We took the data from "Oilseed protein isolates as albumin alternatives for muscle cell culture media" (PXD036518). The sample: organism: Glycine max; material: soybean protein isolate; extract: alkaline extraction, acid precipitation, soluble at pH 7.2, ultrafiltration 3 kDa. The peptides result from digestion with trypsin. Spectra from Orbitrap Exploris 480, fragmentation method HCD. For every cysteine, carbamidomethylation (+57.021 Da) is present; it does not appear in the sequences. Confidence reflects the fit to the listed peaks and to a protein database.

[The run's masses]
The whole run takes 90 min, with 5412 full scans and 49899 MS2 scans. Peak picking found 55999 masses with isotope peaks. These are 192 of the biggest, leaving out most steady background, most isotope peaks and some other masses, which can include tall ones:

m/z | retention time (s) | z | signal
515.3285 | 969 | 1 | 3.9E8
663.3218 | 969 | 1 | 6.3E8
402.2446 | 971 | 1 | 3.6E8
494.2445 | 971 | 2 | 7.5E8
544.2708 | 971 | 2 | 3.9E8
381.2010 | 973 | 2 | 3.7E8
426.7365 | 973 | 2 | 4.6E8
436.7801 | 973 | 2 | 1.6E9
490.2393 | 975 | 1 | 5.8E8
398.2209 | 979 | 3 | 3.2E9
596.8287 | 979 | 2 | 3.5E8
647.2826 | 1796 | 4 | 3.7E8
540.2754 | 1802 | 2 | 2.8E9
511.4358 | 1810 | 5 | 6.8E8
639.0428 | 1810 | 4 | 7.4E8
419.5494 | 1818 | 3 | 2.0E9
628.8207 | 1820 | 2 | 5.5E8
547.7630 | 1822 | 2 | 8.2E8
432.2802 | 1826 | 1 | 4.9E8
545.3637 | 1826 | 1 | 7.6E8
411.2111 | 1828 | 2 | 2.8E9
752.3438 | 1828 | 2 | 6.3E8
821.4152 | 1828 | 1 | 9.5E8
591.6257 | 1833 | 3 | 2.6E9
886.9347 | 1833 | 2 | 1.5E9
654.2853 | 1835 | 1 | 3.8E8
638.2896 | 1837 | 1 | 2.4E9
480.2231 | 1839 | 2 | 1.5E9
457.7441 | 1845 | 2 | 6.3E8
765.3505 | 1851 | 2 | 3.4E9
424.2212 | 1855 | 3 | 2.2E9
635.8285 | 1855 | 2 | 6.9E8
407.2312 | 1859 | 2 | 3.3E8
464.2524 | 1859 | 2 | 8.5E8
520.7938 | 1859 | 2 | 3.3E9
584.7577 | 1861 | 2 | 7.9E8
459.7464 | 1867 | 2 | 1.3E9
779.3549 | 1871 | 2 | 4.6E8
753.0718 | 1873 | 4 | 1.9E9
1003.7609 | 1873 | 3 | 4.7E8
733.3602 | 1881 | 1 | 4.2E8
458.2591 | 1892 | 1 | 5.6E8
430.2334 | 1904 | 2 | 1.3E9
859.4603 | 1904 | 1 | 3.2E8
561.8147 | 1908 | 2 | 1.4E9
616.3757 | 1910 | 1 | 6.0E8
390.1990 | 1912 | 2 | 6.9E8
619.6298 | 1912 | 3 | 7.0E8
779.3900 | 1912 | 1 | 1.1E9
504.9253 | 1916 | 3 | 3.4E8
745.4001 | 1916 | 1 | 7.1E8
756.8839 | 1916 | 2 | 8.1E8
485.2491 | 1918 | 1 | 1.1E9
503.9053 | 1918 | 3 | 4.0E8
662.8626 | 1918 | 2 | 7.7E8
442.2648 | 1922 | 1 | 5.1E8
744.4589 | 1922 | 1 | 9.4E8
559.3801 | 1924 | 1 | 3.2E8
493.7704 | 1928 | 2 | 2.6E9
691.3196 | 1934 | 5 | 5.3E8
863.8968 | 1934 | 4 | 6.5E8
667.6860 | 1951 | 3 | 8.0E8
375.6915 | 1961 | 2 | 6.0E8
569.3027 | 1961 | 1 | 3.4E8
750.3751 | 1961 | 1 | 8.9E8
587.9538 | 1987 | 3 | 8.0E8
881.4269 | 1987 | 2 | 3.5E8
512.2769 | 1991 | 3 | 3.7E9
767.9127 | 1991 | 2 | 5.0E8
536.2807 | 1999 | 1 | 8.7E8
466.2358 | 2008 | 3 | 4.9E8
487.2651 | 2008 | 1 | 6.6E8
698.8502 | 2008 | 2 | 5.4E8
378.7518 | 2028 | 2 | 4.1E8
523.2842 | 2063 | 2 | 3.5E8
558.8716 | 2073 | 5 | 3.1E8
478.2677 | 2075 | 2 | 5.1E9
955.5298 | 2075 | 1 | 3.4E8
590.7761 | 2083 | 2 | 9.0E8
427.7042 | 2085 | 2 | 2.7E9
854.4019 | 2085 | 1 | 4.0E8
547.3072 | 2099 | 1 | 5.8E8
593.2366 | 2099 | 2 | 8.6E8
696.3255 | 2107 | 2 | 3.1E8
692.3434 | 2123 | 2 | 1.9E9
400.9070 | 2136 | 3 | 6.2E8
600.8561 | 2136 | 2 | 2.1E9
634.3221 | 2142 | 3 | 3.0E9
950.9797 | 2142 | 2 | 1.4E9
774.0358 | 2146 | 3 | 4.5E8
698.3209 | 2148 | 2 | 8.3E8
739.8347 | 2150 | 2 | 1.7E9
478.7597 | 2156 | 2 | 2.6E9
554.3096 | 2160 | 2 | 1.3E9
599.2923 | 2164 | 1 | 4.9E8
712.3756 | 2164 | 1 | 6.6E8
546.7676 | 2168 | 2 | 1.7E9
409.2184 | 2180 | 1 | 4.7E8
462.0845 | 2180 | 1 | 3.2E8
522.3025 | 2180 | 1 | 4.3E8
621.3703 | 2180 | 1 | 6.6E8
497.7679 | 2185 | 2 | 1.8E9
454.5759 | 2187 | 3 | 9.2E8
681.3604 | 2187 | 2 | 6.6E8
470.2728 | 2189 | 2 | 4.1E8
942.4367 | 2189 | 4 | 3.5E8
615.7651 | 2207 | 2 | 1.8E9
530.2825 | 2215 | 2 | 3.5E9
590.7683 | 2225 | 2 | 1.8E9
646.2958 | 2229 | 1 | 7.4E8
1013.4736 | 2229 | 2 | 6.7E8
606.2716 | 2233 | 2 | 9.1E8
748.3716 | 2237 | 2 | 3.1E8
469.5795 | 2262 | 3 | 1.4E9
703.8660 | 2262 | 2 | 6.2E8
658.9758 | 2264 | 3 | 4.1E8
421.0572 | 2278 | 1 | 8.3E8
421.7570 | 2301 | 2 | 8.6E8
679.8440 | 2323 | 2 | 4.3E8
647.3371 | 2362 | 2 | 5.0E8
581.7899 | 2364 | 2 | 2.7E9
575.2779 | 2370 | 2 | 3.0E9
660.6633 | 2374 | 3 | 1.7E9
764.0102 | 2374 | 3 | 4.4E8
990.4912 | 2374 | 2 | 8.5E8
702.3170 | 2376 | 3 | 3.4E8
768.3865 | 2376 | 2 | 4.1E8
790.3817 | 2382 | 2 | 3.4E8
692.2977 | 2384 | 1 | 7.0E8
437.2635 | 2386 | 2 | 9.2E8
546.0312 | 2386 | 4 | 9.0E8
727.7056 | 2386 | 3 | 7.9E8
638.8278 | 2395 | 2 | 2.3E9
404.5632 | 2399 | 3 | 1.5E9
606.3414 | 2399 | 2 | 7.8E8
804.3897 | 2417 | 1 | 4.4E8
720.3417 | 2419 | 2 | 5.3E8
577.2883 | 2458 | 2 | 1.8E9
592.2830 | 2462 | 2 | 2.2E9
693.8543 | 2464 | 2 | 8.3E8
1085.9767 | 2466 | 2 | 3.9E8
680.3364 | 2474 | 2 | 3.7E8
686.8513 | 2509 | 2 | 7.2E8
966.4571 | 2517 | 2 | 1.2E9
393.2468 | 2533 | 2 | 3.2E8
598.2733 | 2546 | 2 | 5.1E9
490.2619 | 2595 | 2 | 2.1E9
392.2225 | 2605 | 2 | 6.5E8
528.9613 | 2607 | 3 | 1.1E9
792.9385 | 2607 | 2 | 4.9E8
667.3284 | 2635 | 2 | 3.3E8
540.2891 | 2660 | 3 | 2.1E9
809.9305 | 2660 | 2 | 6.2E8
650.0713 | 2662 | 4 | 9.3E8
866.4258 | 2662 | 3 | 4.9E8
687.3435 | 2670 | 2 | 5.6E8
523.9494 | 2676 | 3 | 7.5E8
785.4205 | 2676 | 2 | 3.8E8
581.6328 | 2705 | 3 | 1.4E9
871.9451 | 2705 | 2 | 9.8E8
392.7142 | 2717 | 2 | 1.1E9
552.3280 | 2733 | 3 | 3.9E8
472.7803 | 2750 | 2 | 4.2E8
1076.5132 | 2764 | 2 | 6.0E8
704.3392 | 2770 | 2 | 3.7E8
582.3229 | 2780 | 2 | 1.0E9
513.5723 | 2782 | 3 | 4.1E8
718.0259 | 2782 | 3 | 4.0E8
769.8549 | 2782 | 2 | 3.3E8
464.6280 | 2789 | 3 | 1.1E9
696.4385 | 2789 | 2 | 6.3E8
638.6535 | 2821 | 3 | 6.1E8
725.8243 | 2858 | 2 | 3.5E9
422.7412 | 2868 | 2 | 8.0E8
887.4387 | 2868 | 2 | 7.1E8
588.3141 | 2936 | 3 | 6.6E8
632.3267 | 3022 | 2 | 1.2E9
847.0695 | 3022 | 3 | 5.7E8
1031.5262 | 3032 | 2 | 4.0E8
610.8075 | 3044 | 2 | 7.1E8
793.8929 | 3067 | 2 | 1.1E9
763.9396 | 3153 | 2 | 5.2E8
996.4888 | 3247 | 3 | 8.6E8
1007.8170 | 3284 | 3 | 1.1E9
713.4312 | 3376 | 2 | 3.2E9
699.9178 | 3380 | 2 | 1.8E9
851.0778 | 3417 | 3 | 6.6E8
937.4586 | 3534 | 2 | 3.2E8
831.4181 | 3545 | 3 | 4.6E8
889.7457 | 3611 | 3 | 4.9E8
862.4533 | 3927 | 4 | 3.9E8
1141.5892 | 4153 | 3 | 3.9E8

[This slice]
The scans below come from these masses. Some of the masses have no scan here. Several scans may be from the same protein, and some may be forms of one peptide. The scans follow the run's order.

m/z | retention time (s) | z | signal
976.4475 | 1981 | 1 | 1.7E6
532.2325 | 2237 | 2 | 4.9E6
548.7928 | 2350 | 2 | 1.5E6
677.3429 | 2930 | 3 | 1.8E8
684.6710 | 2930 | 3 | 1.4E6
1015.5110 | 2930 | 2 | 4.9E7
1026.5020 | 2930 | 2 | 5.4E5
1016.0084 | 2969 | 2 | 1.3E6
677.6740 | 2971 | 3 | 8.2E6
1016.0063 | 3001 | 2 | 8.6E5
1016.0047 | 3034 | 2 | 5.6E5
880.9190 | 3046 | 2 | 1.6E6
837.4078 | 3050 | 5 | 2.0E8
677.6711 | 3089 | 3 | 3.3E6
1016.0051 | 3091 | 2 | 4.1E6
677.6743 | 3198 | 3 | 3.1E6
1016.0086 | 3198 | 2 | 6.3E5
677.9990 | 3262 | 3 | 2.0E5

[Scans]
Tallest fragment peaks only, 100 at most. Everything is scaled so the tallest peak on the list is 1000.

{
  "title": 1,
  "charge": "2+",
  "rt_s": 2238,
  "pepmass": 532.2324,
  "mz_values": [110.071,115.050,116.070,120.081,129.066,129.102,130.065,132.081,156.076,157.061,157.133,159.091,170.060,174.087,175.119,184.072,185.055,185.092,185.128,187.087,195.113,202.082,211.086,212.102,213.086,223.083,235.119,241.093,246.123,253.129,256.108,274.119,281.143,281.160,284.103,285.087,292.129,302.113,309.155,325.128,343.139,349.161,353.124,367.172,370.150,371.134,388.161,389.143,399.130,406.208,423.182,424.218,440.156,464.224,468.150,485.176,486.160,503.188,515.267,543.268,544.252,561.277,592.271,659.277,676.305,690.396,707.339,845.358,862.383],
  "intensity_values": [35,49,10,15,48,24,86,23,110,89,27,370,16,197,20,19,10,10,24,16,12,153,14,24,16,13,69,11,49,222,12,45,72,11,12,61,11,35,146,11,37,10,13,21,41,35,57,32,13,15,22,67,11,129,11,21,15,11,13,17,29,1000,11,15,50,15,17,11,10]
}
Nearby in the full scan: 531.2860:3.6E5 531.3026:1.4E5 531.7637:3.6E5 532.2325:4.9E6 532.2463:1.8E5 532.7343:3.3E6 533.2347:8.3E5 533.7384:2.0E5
Matches:
1. NSWDPPNPH (99%)
Protein: Lectin (LE1, P05046)
Fragment annotation:
110.071 imm(H)
156.076 y1
159.091 imm(W)
174.087 a2
184.072 b2-H2O
185.055 b2-NH3
185.092 internal-DP-CO
195.113 internal-PP
202.082 b2
212.102 internal-PN
213.086 internal-DP
235.119 y2-H2O
246.123 internal-SW-CO
253.129 y2
256.108 internal-SW-H2O
274.119 internal-SW
281.143 y5 2+
302.113 internal-WD
309.155 internal-PPN
349.161 y3-H2O
367.172 y3
370.150 b3-H2O
371.134 b3-NH3
388.161 b3
389.143 internal-SWD
406.208 internal-PPNP
423.182 y7-NH3 2+
464.224 y4
485.176 b4-H2O
486.160 b4-NH3
503.188 b4
544.252 y5-NH3
561.277 y5
659.277 y6-NH3
676.305 y6
845.358 y7-NH3
862.383 y7

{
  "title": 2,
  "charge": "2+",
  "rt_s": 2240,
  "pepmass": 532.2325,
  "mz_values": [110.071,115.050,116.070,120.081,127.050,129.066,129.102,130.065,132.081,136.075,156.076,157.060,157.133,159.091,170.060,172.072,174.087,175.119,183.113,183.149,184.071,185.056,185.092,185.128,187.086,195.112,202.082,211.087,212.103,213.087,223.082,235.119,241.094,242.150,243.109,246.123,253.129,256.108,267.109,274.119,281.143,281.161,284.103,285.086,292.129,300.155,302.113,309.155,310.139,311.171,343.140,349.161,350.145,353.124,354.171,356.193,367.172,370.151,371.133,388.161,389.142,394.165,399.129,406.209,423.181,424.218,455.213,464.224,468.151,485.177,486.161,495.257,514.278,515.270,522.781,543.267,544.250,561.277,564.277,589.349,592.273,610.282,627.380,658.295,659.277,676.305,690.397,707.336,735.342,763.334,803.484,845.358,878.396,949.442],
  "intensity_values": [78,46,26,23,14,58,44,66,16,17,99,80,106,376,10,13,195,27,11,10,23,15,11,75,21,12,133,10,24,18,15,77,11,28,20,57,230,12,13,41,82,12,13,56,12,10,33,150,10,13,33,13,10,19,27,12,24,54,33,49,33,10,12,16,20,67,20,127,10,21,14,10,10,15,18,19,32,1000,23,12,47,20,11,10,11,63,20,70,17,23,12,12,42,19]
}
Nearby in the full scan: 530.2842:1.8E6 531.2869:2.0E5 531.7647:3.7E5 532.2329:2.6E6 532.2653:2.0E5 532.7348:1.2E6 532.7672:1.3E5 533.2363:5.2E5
The same precursor as scan 1 and at about the same time. The peaks in common include scan 1's b3, y1, y2, y3, y4, y5, y5 2+ and y6.
Matches:
1. NSWDPPNPH (99%)
Protein: Lectin (LE1, P05046)
Fragment annotation:
110.071 imm(H)
156.076 y1
159.091 imm(W)
174.087 a2
184.071 b2-H2O
185.056 b2-NH3
185.092 internal-DP-CO
195.112 internal-PP
202.082 b2
212.103 internal-PN
213.087 internal-DP
235.119 y2-H2O
246.123 internal-SW-CO
253.129 y2
256.108 internal-SW-H2O
274.119 internal-SW
281.143 y5 2+
302.113 internal-WD
309.155 internal-PPN
310.139 internal-DPP
349.161 y3-H2O
350.145 y3-NH3
367.172 y3
370.151 b3-H2O
371.133 b3-NH3
388.161 b3
389.142 internal-SWD
406.209 internal-PPNP
423.181 y7-NH3 2+
464.224 y4
485.177 b4-H2O
486.161 b4-NH3
544.250 y5-NH3
561.277 y5
658.295 y6-H2O
659.277 y6-NH3
676.305 y6
845.358 y7-NH3

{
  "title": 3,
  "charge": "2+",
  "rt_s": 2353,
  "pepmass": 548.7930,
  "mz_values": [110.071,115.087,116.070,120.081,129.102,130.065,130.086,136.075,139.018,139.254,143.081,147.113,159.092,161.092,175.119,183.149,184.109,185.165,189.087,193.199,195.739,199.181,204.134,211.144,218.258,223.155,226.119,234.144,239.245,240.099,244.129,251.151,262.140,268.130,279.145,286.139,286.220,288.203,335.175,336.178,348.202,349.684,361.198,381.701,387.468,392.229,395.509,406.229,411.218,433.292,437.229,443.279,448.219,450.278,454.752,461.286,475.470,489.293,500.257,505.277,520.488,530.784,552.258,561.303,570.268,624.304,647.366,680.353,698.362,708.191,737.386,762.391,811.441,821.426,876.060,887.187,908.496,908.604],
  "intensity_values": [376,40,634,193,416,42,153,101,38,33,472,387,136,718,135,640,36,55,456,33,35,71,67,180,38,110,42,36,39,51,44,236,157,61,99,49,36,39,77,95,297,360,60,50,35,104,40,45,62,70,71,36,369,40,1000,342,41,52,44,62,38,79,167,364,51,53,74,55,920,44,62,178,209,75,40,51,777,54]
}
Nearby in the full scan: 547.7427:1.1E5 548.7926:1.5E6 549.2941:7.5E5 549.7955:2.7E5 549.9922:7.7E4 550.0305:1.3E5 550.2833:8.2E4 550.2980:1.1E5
Matches:
1. STPIHIWDK (99%)
Protein: Lectin (LE1, P05046)
Fragment annotation:
110.071 imm(H)
129.102 y1-H2O
130.086 y1-NH3
147.113 y1
159.092 imm(W)
161.092 a2
183.149 internal-PI-CO
189.087 b2
211.144 internal-PI
223.155 internal-IH-CO
244.129 y2-H2O
251.151 internal-IH
262.140 y2
268.130 b3-H2O
286.139 b3
348.202 internal-PIH
349.684 y5 2+
406.229 y6 2+
437.229 internal-HIW
448.219 y3
454.752 y7 2+
461.286 internal-PIHI
505.277 y8 2+
552.258 internal-HIWD
561.303 y4
647.366 internal-PIHIW
680.353 y5-H2O
698.362 y5
762.391 internal-PIHIWD
811.441 y6
908.496 y7

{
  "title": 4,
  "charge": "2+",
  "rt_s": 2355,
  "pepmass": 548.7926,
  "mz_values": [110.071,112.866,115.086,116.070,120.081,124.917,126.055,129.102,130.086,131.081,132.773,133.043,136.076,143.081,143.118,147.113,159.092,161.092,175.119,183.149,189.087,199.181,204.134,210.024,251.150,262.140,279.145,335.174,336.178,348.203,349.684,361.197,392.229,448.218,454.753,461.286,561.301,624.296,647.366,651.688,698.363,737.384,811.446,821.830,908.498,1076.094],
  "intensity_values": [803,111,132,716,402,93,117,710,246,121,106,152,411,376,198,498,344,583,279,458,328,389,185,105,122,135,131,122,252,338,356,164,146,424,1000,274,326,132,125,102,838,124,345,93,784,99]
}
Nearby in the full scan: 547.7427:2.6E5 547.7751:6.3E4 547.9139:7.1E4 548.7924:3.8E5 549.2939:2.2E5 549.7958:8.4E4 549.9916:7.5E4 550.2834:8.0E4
Same precursor as scan 3 and at about the same time. Recurring here: scan 3's y2, y3, y4, y5, y5 2+, y6, y7 and y7 2+.
Matches:
1. STPIHIWDK (99%)
Protein: Lectin (LE1, P05046)
Fragment annotation:
110.071 imm(H)
129.102 y1-H2O
130.086 y1-NH3
147.113 y1
159.092 imm(W)
161.092 a2
189.087 b2
251.150 internal-IH
262.140 y2
348.203 internal-PIH
349.684 y5 2+
448.218 y3
454.753 y7 2+
461.286 internal-PIHI
561.301 y4
647.366 internal-PIHIW
698.363 y5
811.446 y6
908.498 y7

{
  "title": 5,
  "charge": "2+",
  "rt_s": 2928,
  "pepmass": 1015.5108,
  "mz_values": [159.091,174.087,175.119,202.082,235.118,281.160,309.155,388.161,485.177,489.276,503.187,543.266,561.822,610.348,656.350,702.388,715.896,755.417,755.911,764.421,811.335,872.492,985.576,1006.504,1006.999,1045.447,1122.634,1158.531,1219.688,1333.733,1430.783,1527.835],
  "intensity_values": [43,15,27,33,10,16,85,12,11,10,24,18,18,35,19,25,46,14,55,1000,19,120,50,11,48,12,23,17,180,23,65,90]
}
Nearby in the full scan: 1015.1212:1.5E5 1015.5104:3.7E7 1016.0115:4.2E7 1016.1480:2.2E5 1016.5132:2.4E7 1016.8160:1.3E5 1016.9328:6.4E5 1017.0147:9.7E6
Against scan 2, this peptide measures about 966.56 Da heavier. The peaks in common include that scan's b2 and b3. Shifted by that mass: that scan's y1 to 1122.634 (y10 here), y2 to 1219.688 (y11 here), y3 to 1333.733 (y12 here), y4 to 1430.783 (y13 here), y5 to 1527.835 (y14 here).
Matches:
1. NSWDPPNPHIGINVNSIR (99%)
Protein: Lectin (LE1, P05046)
Fragment annotation:
159.091 imm(W)
174.087 a2
175.119 y1
202.082 b2
235.118 internal-PH
309.155 internal-PPN
388.161 b3
485.177 b4-H2O
489.276 y4
503.187 b4
543.266 internal-PPNPH
561.822 y10 2+
610.348 y11 2+
656.350 internal-PPNPHI
702.388 y6
715.896 y13 2+
755.417 y14-H2O 2+
755.911 y14-NH3 2+
764.421 y14 2+
811.335 b7
872.492 y8
985.576 y9
1006.504 precursor-H2O 2+
1006.999 precursor-NH3 2+
1045.447 b9
1122.634 y10
1158.531 b10
1219.688 y11
1333.733 y12
1430.783 y13
1527.835 y14

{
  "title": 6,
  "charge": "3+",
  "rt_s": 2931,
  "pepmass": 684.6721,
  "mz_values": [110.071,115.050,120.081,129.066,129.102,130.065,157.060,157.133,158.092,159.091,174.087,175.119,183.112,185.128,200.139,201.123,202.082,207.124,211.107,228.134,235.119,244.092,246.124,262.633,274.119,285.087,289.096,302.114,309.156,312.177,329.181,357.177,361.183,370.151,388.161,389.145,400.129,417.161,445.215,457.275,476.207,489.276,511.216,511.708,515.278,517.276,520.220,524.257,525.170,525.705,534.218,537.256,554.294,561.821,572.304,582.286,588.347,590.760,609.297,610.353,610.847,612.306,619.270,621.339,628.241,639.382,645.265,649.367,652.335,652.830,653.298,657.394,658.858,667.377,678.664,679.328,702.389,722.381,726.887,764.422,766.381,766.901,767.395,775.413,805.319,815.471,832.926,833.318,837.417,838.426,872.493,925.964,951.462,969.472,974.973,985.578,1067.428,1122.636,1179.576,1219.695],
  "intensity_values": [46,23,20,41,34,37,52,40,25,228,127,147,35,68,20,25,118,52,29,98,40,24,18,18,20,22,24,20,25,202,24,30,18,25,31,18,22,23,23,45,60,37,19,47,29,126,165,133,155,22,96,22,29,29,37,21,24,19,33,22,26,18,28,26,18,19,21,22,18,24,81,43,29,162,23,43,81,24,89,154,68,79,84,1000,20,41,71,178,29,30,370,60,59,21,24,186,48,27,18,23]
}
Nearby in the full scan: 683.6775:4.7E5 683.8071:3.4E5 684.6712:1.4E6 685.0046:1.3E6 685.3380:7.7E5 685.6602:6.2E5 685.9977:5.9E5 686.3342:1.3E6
Relative to scan 5, this peptide measures about 21.99 Da heavier. Shared peaks include that scan's y6, y8, y9, y10, y10 2+, y11, y11 2+ and y14 2+. Shifted by that mass: that scan's b4 to 525.170, b7 to 833.318, b9 to 1067.428.
Matches:
1. NSWDPPNPHIGINVNSIR with a sodium ion in place of a proton (+21.982 Da); the site is not settled (90%)
Protein: Lectin (LE1, P05046)
Fragment annotation:
110.071 imm(H)
158.092 y1-NH3
159.091 imm(W)
174.087 a2
175.119 y1
183.112 internal-SI-H2O
200.139 internal-IN-CO
201.123 internal-SI
202.082 b2
207.124 internal-PH-CO
228.134 internal-IN
235.119 internal-PH
246.124 internal-SW-CO
274.119 internal-SW
309.156 internal-PPN
370.151 b3-H2O
388.161 b3
489.276 y4
525.170 b4
525.705 b9-NH3 2+
534.218 b9 2+
561.821 y10 2+
588.347 y5
590.760 b10 2+
610.353 y11 2+
619.270 b11 2+
658.858 y12-NH3 2+
678.664 precursor-H2O 3+
702.389 y6
764.422 y14 2+
805.319 a7
815.471 y7
832.926 y15 2+
833.318 b7
872.493 y8
925.964 y16 2+
985.578 y9
1067.428 b9
1122.636 y10
1219.695 y11

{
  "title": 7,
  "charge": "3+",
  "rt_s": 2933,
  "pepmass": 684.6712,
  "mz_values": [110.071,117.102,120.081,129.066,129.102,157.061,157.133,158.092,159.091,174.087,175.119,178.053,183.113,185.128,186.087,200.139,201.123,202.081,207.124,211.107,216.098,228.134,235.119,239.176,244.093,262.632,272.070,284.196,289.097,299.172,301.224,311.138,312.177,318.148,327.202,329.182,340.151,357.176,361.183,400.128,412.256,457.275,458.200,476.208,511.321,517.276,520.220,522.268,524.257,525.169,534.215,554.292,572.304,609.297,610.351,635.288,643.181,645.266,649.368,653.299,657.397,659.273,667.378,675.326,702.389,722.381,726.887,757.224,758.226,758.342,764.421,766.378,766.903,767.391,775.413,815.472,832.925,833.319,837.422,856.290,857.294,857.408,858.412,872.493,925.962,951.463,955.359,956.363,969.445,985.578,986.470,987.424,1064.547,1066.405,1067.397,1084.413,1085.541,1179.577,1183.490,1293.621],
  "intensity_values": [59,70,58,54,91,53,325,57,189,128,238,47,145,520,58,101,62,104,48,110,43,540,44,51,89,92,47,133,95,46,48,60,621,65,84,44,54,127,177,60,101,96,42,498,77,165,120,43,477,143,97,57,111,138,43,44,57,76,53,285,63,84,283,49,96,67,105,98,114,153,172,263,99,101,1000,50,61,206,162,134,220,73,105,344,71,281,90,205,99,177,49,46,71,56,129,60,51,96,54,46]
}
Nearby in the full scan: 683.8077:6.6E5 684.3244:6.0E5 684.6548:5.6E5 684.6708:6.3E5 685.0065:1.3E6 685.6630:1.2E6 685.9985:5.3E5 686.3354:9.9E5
Same precursor as scan 6 and at about the same time. Recurring here: that scan's y6, y7, y8, y9, y11 2+, y14 2+, y15 2+ and y16 2+.
Matches:
1. NSWDPPNPHIGINVNSIR with a sodium ion in place of a proton (+21.982 Da) (unlocalised) (90%)
Protein: Lectin (LE1, P05046)
Fragment annotation:
110.071 imm(H)
158.092 y1-NH3
159.091 imm(W)
174.087 a2
175.119 y1
202.081 b2
525.169 b4
534.215 b9 2+
610.351 y11 2+
702.389 y6
764.421 y14 2+
815.472 y7
832.925 y15 2+
833.319 b7
872.493 y8
925.962 y16 2+
985.578 y9

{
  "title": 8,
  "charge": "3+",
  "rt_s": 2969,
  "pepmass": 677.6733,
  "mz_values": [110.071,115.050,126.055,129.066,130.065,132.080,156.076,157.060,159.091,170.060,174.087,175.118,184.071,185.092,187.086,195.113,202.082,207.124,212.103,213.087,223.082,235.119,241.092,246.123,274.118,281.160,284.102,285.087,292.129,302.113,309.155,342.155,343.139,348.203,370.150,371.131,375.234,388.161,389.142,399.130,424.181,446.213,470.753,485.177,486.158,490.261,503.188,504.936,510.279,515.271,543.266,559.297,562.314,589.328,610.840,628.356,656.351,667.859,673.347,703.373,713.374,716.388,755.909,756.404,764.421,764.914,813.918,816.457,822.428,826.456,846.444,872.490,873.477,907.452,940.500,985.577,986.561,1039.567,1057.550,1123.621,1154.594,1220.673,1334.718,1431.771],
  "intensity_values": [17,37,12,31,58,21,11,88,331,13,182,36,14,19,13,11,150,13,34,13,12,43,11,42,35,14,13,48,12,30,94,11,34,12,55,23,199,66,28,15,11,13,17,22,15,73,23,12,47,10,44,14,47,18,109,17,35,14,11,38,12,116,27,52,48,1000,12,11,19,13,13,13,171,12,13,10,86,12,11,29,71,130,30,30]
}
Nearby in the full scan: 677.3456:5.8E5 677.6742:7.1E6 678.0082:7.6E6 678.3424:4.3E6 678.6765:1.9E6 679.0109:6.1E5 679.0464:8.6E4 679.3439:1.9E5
Compared with scan 5, the neutral mass is about 0.99 Da heavier. The peaks in common include scan 5's b2, b3, b4 and y1. Moved by the same mass: that scan's y4 to 490.261, y6 to 703.373, y8 to 873.477, y9 to 986.561, y10 to 1123.621.
Matches:
1. NSWDPPNPHIGINVN[+0.9840]SIR (99%)
Protein: Lectin (LE1, P05046)
Fragment annotation:
110.071 imm(H)
159.091 imm(W)
174.087 a2
175.118 y1
184.071 b2-H2O
185.092 internal-DP-CO
195.113 internal-PP
202.082 b2
207.124 internal-PH-CO
212.103 internal-PN
213.087 internal-DP
235.119 internal-PH
246.123 internal-SW-CO
274.118 internal-SW
302.113 internal-WD
309.155 internal-PPN
348.203 internal-PHI
370.150 b3-H2O
371.131 b3-NH3
375.234 y3
388.161 b3
389.142 internal-SWD
424.181 internal-DPPN
446.213 internal-PNPH
485.177 b4-H2O
486.158 b4-NH3
490.261 y4
503.188 b4
543.266 internal-PPNPH
559.297 internal-PNPHI
562.314 y10 2+
589.328 y5
610.840 y11 2+
656.351 internal-PPNPHI
667.859 y12 2+
703.373 y6
716.388 y13 2+
755.909 y14-H2O 2+
756.404 y14-NH3 2+
764.914 y14 2+
813.918 y15-NH3 2+
816.457 y7
822.428 y15 2+
873.477 y8
986.561 y9
1123.621 y10
1220.673 y11
1334.718 y12
1431.771 y13

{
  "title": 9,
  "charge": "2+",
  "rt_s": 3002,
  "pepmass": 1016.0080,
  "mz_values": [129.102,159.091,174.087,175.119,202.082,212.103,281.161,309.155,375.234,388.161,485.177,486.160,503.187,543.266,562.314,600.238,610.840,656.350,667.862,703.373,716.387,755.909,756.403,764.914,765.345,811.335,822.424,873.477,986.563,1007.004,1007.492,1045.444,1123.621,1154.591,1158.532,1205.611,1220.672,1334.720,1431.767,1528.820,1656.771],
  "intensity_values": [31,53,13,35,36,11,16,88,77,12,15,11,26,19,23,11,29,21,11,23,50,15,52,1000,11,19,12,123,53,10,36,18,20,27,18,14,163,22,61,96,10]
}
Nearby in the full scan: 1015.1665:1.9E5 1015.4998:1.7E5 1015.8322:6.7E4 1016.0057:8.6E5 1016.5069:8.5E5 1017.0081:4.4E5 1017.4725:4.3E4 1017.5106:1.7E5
Same neutral mass as scan 8, at another charge. Recurring here: that scan's y11, y11 2+, y12, y12 2+, y13, y13 2+, y14 2+ and y15 2+.
Matches:
1. NSWDPPNPHIGINVN[+0.9840]SIR (80%)
2. NSWDPPNPHIGIN[+0.9840]VNSIR (15%)
The doubt is over which residue is modified.
Protein: Lectin (LE1, P05046)
Fragment annotation (top candidate):
159.091 imm(W)
174.087 a2
175.119 y1
202.082 b2
212.103 internal-PN
309.155 internal-PPN
375.234 y3
388.161 b3
485.177 b4-H2O
486.160 b4-NH3
503.187 b4
543.266 internal-PPNPH
562.314 y10 2+
600.238 b5
610.840 y11 2+
656.350 internal-PPNPHI
667.862 y12 2+
703.373 y6
716.387 y13 2+
755.909 y14-H2O 2+
756.403 y14-NH3 2+
764.914 y14 2+
811.335 b7
822.424 y15 2+
873.477 y8
986.563 y9
1007.004 precursor-H2O 2+
1007.492 precursor-NH3 2+
1045.444 b9
1123.621 y10
1158.532 b10
1220.672 y11
1334.720 y12
1431.767 y13
1528.820 y14
1656.771 b15

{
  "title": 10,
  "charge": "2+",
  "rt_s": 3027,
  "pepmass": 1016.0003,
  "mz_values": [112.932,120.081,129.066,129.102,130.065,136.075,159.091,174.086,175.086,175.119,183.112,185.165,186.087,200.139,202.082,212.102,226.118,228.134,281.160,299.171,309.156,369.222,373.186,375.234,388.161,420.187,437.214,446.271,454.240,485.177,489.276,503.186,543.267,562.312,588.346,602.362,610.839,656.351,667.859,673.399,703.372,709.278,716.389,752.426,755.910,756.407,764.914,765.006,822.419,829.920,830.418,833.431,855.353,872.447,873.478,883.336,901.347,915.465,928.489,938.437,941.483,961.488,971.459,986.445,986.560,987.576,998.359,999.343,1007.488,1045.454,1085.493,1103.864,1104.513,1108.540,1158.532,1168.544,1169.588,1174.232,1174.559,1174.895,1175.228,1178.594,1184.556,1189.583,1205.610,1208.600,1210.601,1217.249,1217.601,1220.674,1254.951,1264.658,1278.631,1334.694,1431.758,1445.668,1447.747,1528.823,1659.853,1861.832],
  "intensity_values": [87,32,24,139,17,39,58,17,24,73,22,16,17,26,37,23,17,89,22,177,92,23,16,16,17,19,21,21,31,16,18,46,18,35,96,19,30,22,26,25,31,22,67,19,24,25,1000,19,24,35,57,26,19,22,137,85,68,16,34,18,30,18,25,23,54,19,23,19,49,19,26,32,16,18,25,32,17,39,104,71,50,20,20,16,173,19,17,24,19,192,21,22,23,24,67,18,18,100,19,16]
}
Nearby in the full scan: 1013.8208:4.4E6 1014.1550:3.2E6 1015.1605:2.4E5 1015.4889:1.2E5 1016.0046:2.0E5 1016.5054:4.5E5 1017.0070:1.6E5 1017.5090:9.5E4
The same neutral mass as scan 8, at another charge. A modification may sit on another residue here, which would move the fragments between the two sites. The peaks in common include scan 8's y10 2+, y11, y11 2+, y12 2+, y13, y13 2+, y14 2+ and y15 2+.
Matches:
1. NSWDPPNPHIGIN[+0.9840]VNSIR (99%)
Protein: Lectin (LE1, P05046)
Fragment annotation:
159.091 imm(W)
174.086 a2
175.119 y1
202.082 b2
212.102 internal-PN
309.156 internal-PPN
375.234 y3
388.161 b3
485.177 b4-H2O
489.276 y4
503.186 b4
543.267 internal-PPNPH
562.312 y10 2+
588.346 y5
610.839 y11 2+
656.351 internal-PPNPHI
667.859 y12 2+
703.372 y6
716.389 y13 2+
755.910 y14-H2O 2+
756.407 y14-NH3 2+
764.914 y14 2+
822.419 y15 2+
873.478 y8
915.465 y16 2+
986.560 y9
1007.488 precursor-NH3 2+
1045.454 b9
1158.532 b10
1220.674 y11
1431.758 y13
1528.823 y14

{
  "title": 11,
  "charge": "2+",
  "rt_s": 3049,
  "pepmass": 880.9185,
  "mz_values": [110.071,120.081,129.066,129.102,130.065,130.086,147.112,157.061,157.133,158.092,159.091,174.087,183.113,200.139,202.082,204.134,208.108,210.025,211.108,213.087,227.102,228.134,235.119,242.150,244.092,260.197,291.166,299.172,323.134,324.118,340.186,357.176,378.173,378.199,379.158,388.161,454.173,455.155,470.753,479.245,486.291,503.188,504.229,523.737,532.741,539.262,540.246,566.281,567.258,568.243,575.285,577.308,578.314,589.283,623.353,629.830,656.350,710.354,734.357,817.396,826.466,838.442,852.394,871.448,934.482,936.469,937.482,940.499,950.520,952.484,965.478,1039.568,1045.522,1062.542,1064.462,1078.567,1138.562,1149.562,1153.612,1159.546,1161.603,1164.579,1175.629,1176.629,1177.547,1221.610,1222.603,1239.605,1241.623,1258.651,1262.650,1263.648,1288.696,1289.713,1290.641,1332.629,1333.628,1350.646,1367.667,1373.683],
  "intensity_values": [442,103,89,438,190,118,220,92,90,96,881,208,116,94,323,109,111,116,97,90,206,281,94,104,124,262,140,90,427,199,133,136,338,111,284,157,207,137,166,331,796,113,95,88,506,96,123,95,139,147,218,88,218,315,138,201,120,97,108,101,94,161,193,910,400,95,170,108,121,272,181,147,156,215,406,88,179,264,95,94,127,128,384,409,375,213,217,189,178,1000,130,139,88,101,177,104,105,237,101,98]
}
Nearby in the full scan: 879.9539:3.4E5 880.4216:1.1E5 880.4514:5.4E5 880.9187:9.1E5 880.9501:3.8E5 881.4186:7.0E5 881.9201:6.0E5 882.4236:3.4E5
Matches:
1. NSWDPPNPHIGINVNS (50%)
Protein: Lectin (LE1, P05046), if the peptide is right
Fragment annotation:
110.071 imm(H)
159.091 imm(W)
174.087 a2
202.082 b2
388.161 b3
503.188 b4
629.830 y12 2+
1161.603 y11
1241.623 y12-NH3
1258.651 y12
1373.683 y13

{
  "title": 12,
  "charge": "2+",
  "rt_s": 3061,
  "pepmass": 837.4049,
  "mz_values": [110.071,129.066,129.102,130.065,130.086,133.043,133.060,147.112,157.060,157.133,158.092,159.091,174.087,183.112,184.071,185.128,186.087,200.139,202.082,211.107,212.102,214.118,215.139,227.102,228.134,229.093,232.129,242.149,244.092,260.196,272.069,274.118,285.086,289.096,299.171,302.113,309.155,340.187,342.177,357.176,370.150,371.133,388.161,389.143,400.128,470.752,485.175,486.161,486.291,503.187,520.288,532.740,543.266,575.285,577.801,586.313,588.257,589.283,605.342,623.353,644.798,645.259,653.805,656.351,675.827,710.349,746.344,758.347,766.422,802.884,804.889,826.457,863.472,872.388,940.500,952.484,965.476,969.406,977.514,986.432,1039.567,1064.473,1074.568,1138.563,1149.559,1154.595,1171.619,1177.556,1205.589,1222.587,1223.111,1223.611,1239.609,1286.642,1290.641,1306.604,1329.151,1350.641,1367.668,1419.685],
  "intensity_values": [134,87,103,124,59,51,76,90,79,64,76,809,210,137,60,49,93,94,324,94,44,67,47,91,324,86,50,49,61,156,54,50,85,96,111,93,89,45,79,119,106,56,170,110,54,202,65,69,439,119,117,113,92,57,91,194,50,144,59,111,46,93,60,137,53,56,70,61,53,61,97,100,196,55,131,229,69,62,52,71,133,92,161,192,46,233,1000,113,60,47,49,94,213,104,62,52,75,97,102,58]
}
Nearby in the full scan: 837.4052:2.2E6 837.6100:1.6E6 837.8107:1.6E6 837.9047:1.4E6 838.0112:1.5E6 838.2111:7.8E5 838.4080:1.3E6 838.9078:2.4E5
Compared with scan 5, this peptide measures about 356.21 Da lighter. Shared peaks include scan 5's b2, b3 and b4. Moved by the same mass: scan 5's y4 to 133.060 (y1 here), y10 to 766.422 (y7 here), y11 to 863.472 (y8 here), y12 to 977.514 (y9 here), y13 to 1074.568 (y10 here).
Matches:
1. NSWDPPNPHIGINVN (99%)
Protein: Lectin (LE1, P05046)
Fragment annotation:
110.071 imm(H)
133.060 y1
159.091 imm(W)
174.087 a2
184.071 b2-H2O
202.082 b2
214.118 y2-H2O
232.129 y2
309.155 internal-PPN
370.150 b3-H2O
371.133 b3-NH3
388.161 b3
389.143 internal-SWD
485.175 b4-H2O
486.161 b4-NH3
503.187 b4
543.266 internal-PPNPH
577.801 y11-NH3 2+
586.313 y11 2+
656.351 internal-PPNPHI
766.422 y7
863.472 y8
977.514 y9
1074.568 y10
1154.595 y11-NH3
1171.619 y11
1286.642 y12

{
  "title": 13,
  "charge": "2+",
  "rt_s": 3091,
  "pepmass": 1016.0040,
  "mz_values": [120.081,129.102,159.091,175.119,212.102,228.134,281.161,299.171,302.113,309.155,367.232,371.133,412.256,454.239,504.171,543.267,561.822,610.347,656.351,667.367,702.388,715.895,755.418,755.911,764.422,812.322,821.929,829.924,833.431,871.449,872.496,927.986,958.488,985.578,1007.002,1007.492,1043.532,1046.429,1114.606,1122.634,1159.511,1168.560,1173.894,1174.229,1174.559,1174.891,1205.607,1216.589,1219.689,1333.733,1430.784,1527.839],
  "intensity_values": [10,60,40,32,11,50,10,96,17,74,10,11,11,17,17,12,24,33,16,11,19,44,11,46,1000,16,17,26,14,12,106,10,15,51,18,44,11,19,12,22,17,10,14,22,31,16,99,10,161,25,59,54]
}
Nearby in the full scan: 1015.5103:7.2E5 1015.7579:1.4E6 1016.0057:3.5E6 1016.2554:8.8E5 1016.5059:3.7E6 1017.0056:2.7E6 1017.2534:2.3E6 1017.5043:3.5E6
Relative to scan 5, the neutral mass is about 0.99 Da heavier. The peaks in common include that scan's y10 2+, y11, y11 2+, y12, y13, y13 2+, y14 and y14 2+. Shifted by that mass: that scan's b4 to 504.171, b7 to 812.322, b9 to 1046.429, b10 to 1159.511.
Matches:
1. N[+0.9840]SWDPPNPHIGINVNSIR (99%)
Protein: Lectin (LE1, P05046)
Fragment annotation:
159.091 imm(W)
175.119 y1
212.102 internal-PN
228.134 internal-IN
302.113 internal-WD
309.155 internal-PPN
371.133 b3-H2O
504.171 b4
543.267 internal-PPNPH
561.822 y10 2+
610.347 y11 2+
656.351 internal-PPNPHI
667.367 y12 2+
702.388 y6
715.895 y13 2+
755.418 y14-H2O 2+
755.911 y14-NH3 2+
764.422 y14 2+
812.322 b7
821.929 y15 2+
872.496 y8
958.488 y17 2+
985.578 y9
1007.002 precursor-H2O 2+
1007.492 precursor-NH3 2+
1046.429 b9
1122.634 y10
1159.511 b10
1219.689 y11
1333.733 y12
1430.784 y13
1527.839 y14

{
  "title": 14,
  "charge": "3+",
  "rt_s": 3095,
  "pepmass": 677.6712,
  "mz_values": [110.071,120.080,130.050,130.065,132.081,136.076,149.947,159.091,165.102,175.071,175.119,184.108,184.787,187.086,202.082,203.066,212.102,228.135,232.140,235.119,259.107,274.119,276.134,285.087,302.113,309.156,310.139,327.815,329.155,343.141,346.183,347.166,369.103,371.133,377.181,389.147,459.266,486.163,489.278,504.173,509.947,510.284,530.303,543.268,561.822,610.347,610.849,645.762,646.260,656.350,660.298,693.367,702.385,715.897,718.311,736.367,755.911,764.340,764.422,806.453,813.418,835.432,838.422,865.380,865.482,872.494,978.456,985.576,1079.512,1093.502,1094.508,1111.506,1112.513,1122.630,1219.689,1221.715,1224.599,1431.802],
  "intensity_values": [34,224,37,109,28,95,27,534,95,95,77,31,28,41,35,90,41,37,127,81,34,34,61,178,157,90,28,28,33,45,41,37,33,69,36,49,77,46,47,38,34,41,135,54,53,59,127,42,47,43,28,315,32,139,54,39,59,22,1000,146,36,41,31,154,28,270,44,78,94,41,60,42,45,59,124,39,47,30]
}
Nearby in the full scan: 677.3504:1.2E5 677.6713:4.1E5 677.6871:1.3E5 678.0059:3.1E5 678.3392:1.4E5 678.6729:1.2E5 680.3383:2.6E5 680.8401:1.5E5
Same neutral mass as scan 13, in a different charge state and at about the same time. Shared peaks include that scan's y8, y9, y10, y10 2+, y11, y11 2+, y13 2+ and y14 2+.
Matches:
1. N[+0.9840]SWDPPNPHIGINVNSIR (95%)
Protein: Lectin (LE1, P05046)
Fragment annotation:
110.071 imm(H)
159.091 imm(W)
175.071 a2
175.119 y1
184.108 internal-PN-CO
202.082 internal-NS
203.066 b2
212.102 internal-PN
228.135 internal-IN
235.119 internal-PH
274.119 internal-SW
302.113 internal-WD
309.156 internal-PPN
310.139 internal-DPP
371.133 b3-H2O
389.147 b3
486.163 b4-H2O
489.278 y4
504.173 b4
543.268 internal-PPNPH
561.822 y10 2+
610.347 y11 2+
656.350 internal-PPNPHI
702.385 y6
715.897 y13 2+
755.911 y14-NH3 2+
764.422 y14 2+
813.418 y15-NH3 2+
872.494 y8
985.576 y9
1122.630 y10
1219.689 y11

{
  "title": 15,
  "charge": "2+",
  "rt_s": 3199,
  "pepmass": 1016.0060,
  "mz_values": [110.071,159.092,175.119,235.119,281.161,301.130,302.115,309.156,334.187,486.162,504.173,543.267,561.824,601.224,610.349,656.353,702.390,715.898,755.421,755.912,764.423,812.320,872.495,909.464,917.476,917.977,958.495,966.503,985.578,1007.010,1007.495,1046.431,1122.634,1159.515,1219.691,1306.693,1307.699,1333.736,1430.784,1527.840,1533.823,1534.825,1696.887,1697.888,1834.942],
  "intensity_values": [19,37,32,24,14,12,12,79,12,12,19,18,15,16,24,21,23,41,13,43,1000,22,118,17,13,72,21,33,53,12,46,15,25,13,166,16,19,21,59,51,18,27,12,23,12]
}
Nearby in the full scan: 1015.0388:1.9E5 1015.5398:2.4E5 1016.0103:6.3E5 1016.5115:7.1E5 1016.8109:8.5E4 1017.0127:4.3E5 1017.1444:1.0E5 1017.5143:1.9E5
Same precursor as scan 13, but 2 min later. Shared peaks include scan 13's y11, y11 2+, y12, y13, y13 2+, y14, y14 2+ and y17 2+.
Matches:
1. N[+0.9840]SWDPPNPHIGINVNSIR (98%)
Protein: Lectin (LE1, P05046)
Fragment annotation:
110.071 imm(H)
159.092 imm(W)
175.119 y1
235.119 internal-PH
302.115 internal-WD
309.156 internal-PPN
486.162 b4-H2O
504.173 b4
543.267 internal-PPNPH
561.824 y10 2+
601.224 b5
610.349 y11 2+
656.353 internal-PPNPHI
702.390 y6
715.898 y13 2+
755.421 y14-H2O 2+
755.912 y14-NH3 2+
764.423 y14 2+
812.320 b7
872.495 y8
958.495 y17 2+
985.578 y9
1007.495 precursor-NH3 2+
1046.431 b9
1122.634 y10
1159.515 b10
1219.691 y11
1333.736 y12
1430.784 y13
1527.840 y14

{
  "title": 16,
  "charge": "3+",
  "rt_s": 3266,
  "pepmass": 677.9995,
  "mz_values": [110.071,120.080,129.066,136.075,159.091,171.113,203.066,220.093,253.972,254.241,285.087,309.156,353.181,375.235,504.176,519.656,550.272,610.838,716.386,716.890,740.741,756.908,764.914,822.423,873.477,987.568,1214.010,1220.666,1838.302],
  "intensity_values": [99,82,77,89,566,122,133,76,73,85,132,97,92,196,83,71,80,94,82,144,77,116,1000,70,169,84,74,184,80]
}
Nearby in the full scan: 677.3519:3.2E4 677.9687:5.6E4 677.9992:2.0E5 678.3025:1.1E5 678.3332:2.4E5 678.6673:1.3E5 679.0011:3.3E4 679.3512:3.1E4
Compared with scan 8, the neutral mass is about 0.98 Da heavier. Shared peaks include scan 8's y3, y8, y11, y11 2+, y13 2+, y14 2+ and y15 2+. Moved by the same mass: that scan's b2 to 203.066, b4 to 504.176.
Matches:
1. N[+0.9840]SWDPPNPHIGINVN[+0.9840]SIR (65%)
2. N[+0.9840]SWDPPNPHIGIN[+0.9840]VNSIR (20%)
The doubt is over which residue is modified.
Protein: Lectin (LE1, P05046)
Fragment annotation (top candidate):
110.071 imm(H)
159.091 imm(W)
171.113 internal-IG
203.066 b2
309.156 internal-PPN
375.235 y3
504.176 b4
610.838 y11 2+
716.386 y13 2+
764.914 y14 2+
822.423 y15 2+
873.477 y8
1220.666 y11

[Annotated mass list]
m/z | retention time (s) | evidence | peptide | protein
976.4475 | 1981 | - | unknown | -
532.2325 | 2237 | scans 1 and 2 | NSWDPPNPH | LE1
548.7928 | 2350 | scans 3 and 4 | STPIHIWDK | LE1
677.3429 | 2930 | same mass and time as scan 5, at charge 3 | NSWDPPNPHIGINVNSIR | LE1
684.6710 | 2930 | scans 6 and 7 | NSWDPPNPHIGINVNSIR + a sodium ion in place of a proton (+21.982 Da) (site open) | LE1
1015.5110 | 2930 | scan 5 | NSWDPPNPHIGINVNSIR | LE1
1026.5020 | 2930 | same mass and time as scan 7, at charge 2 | NSWDPPNPHIGINVNSIR + a sodium ion in place of a proton (+21.982 Da) (site open) | LE1
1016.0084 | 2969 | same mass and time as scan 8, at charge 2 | NSWDPPNPHIGINVN[+0.9840]SIR | LE1
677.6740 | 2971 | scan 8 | NSWDPPNPHIGINVN[+0.9840]SIR | LE1
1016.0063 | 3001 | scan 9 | NSWDPPNPHIGINVN[+0.9840]SIR (site uncertain) | LE1
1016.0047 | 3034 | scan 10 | NSWDPPNPHIGIN[+0.9840]VNSIR | LE1
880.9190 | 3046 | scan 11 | NSWDPPNPHIGINVNS (only a guess) | LE1, if the peptide is right
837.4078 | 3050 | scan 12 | NSWDPPNPHIGINVN | LE1
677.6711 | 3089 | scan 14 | N[+0.9840]SWDPPNPHIGINVNSIR | LE1
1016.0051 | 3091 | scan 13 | N[+0.9840]SWDPPNPHIGINVNSIR | LE1
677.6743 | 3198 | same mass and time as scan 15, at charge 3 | N[+0.9840]SWDPPNPHIGINVNSIR | LE1
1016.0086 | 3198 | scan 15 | N[+0.9840]SWDPPNPHIGINVNSIR | LE1
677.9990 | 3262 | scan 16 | N[+0.9840]SWDPPNPHIGINVN[+0.9840]SIR (site uncertain) | LE1

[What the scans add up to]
- Scans 1, 2, 3, 4, 5, 6, 7, 8, 9, 10, 12, 13, 14, 15 and 16: 4 peptides of Lectin (LE1, P05046). These scans cover residues 86-94 and 162-179 of its 285 residues. Scan 11 may belong here too.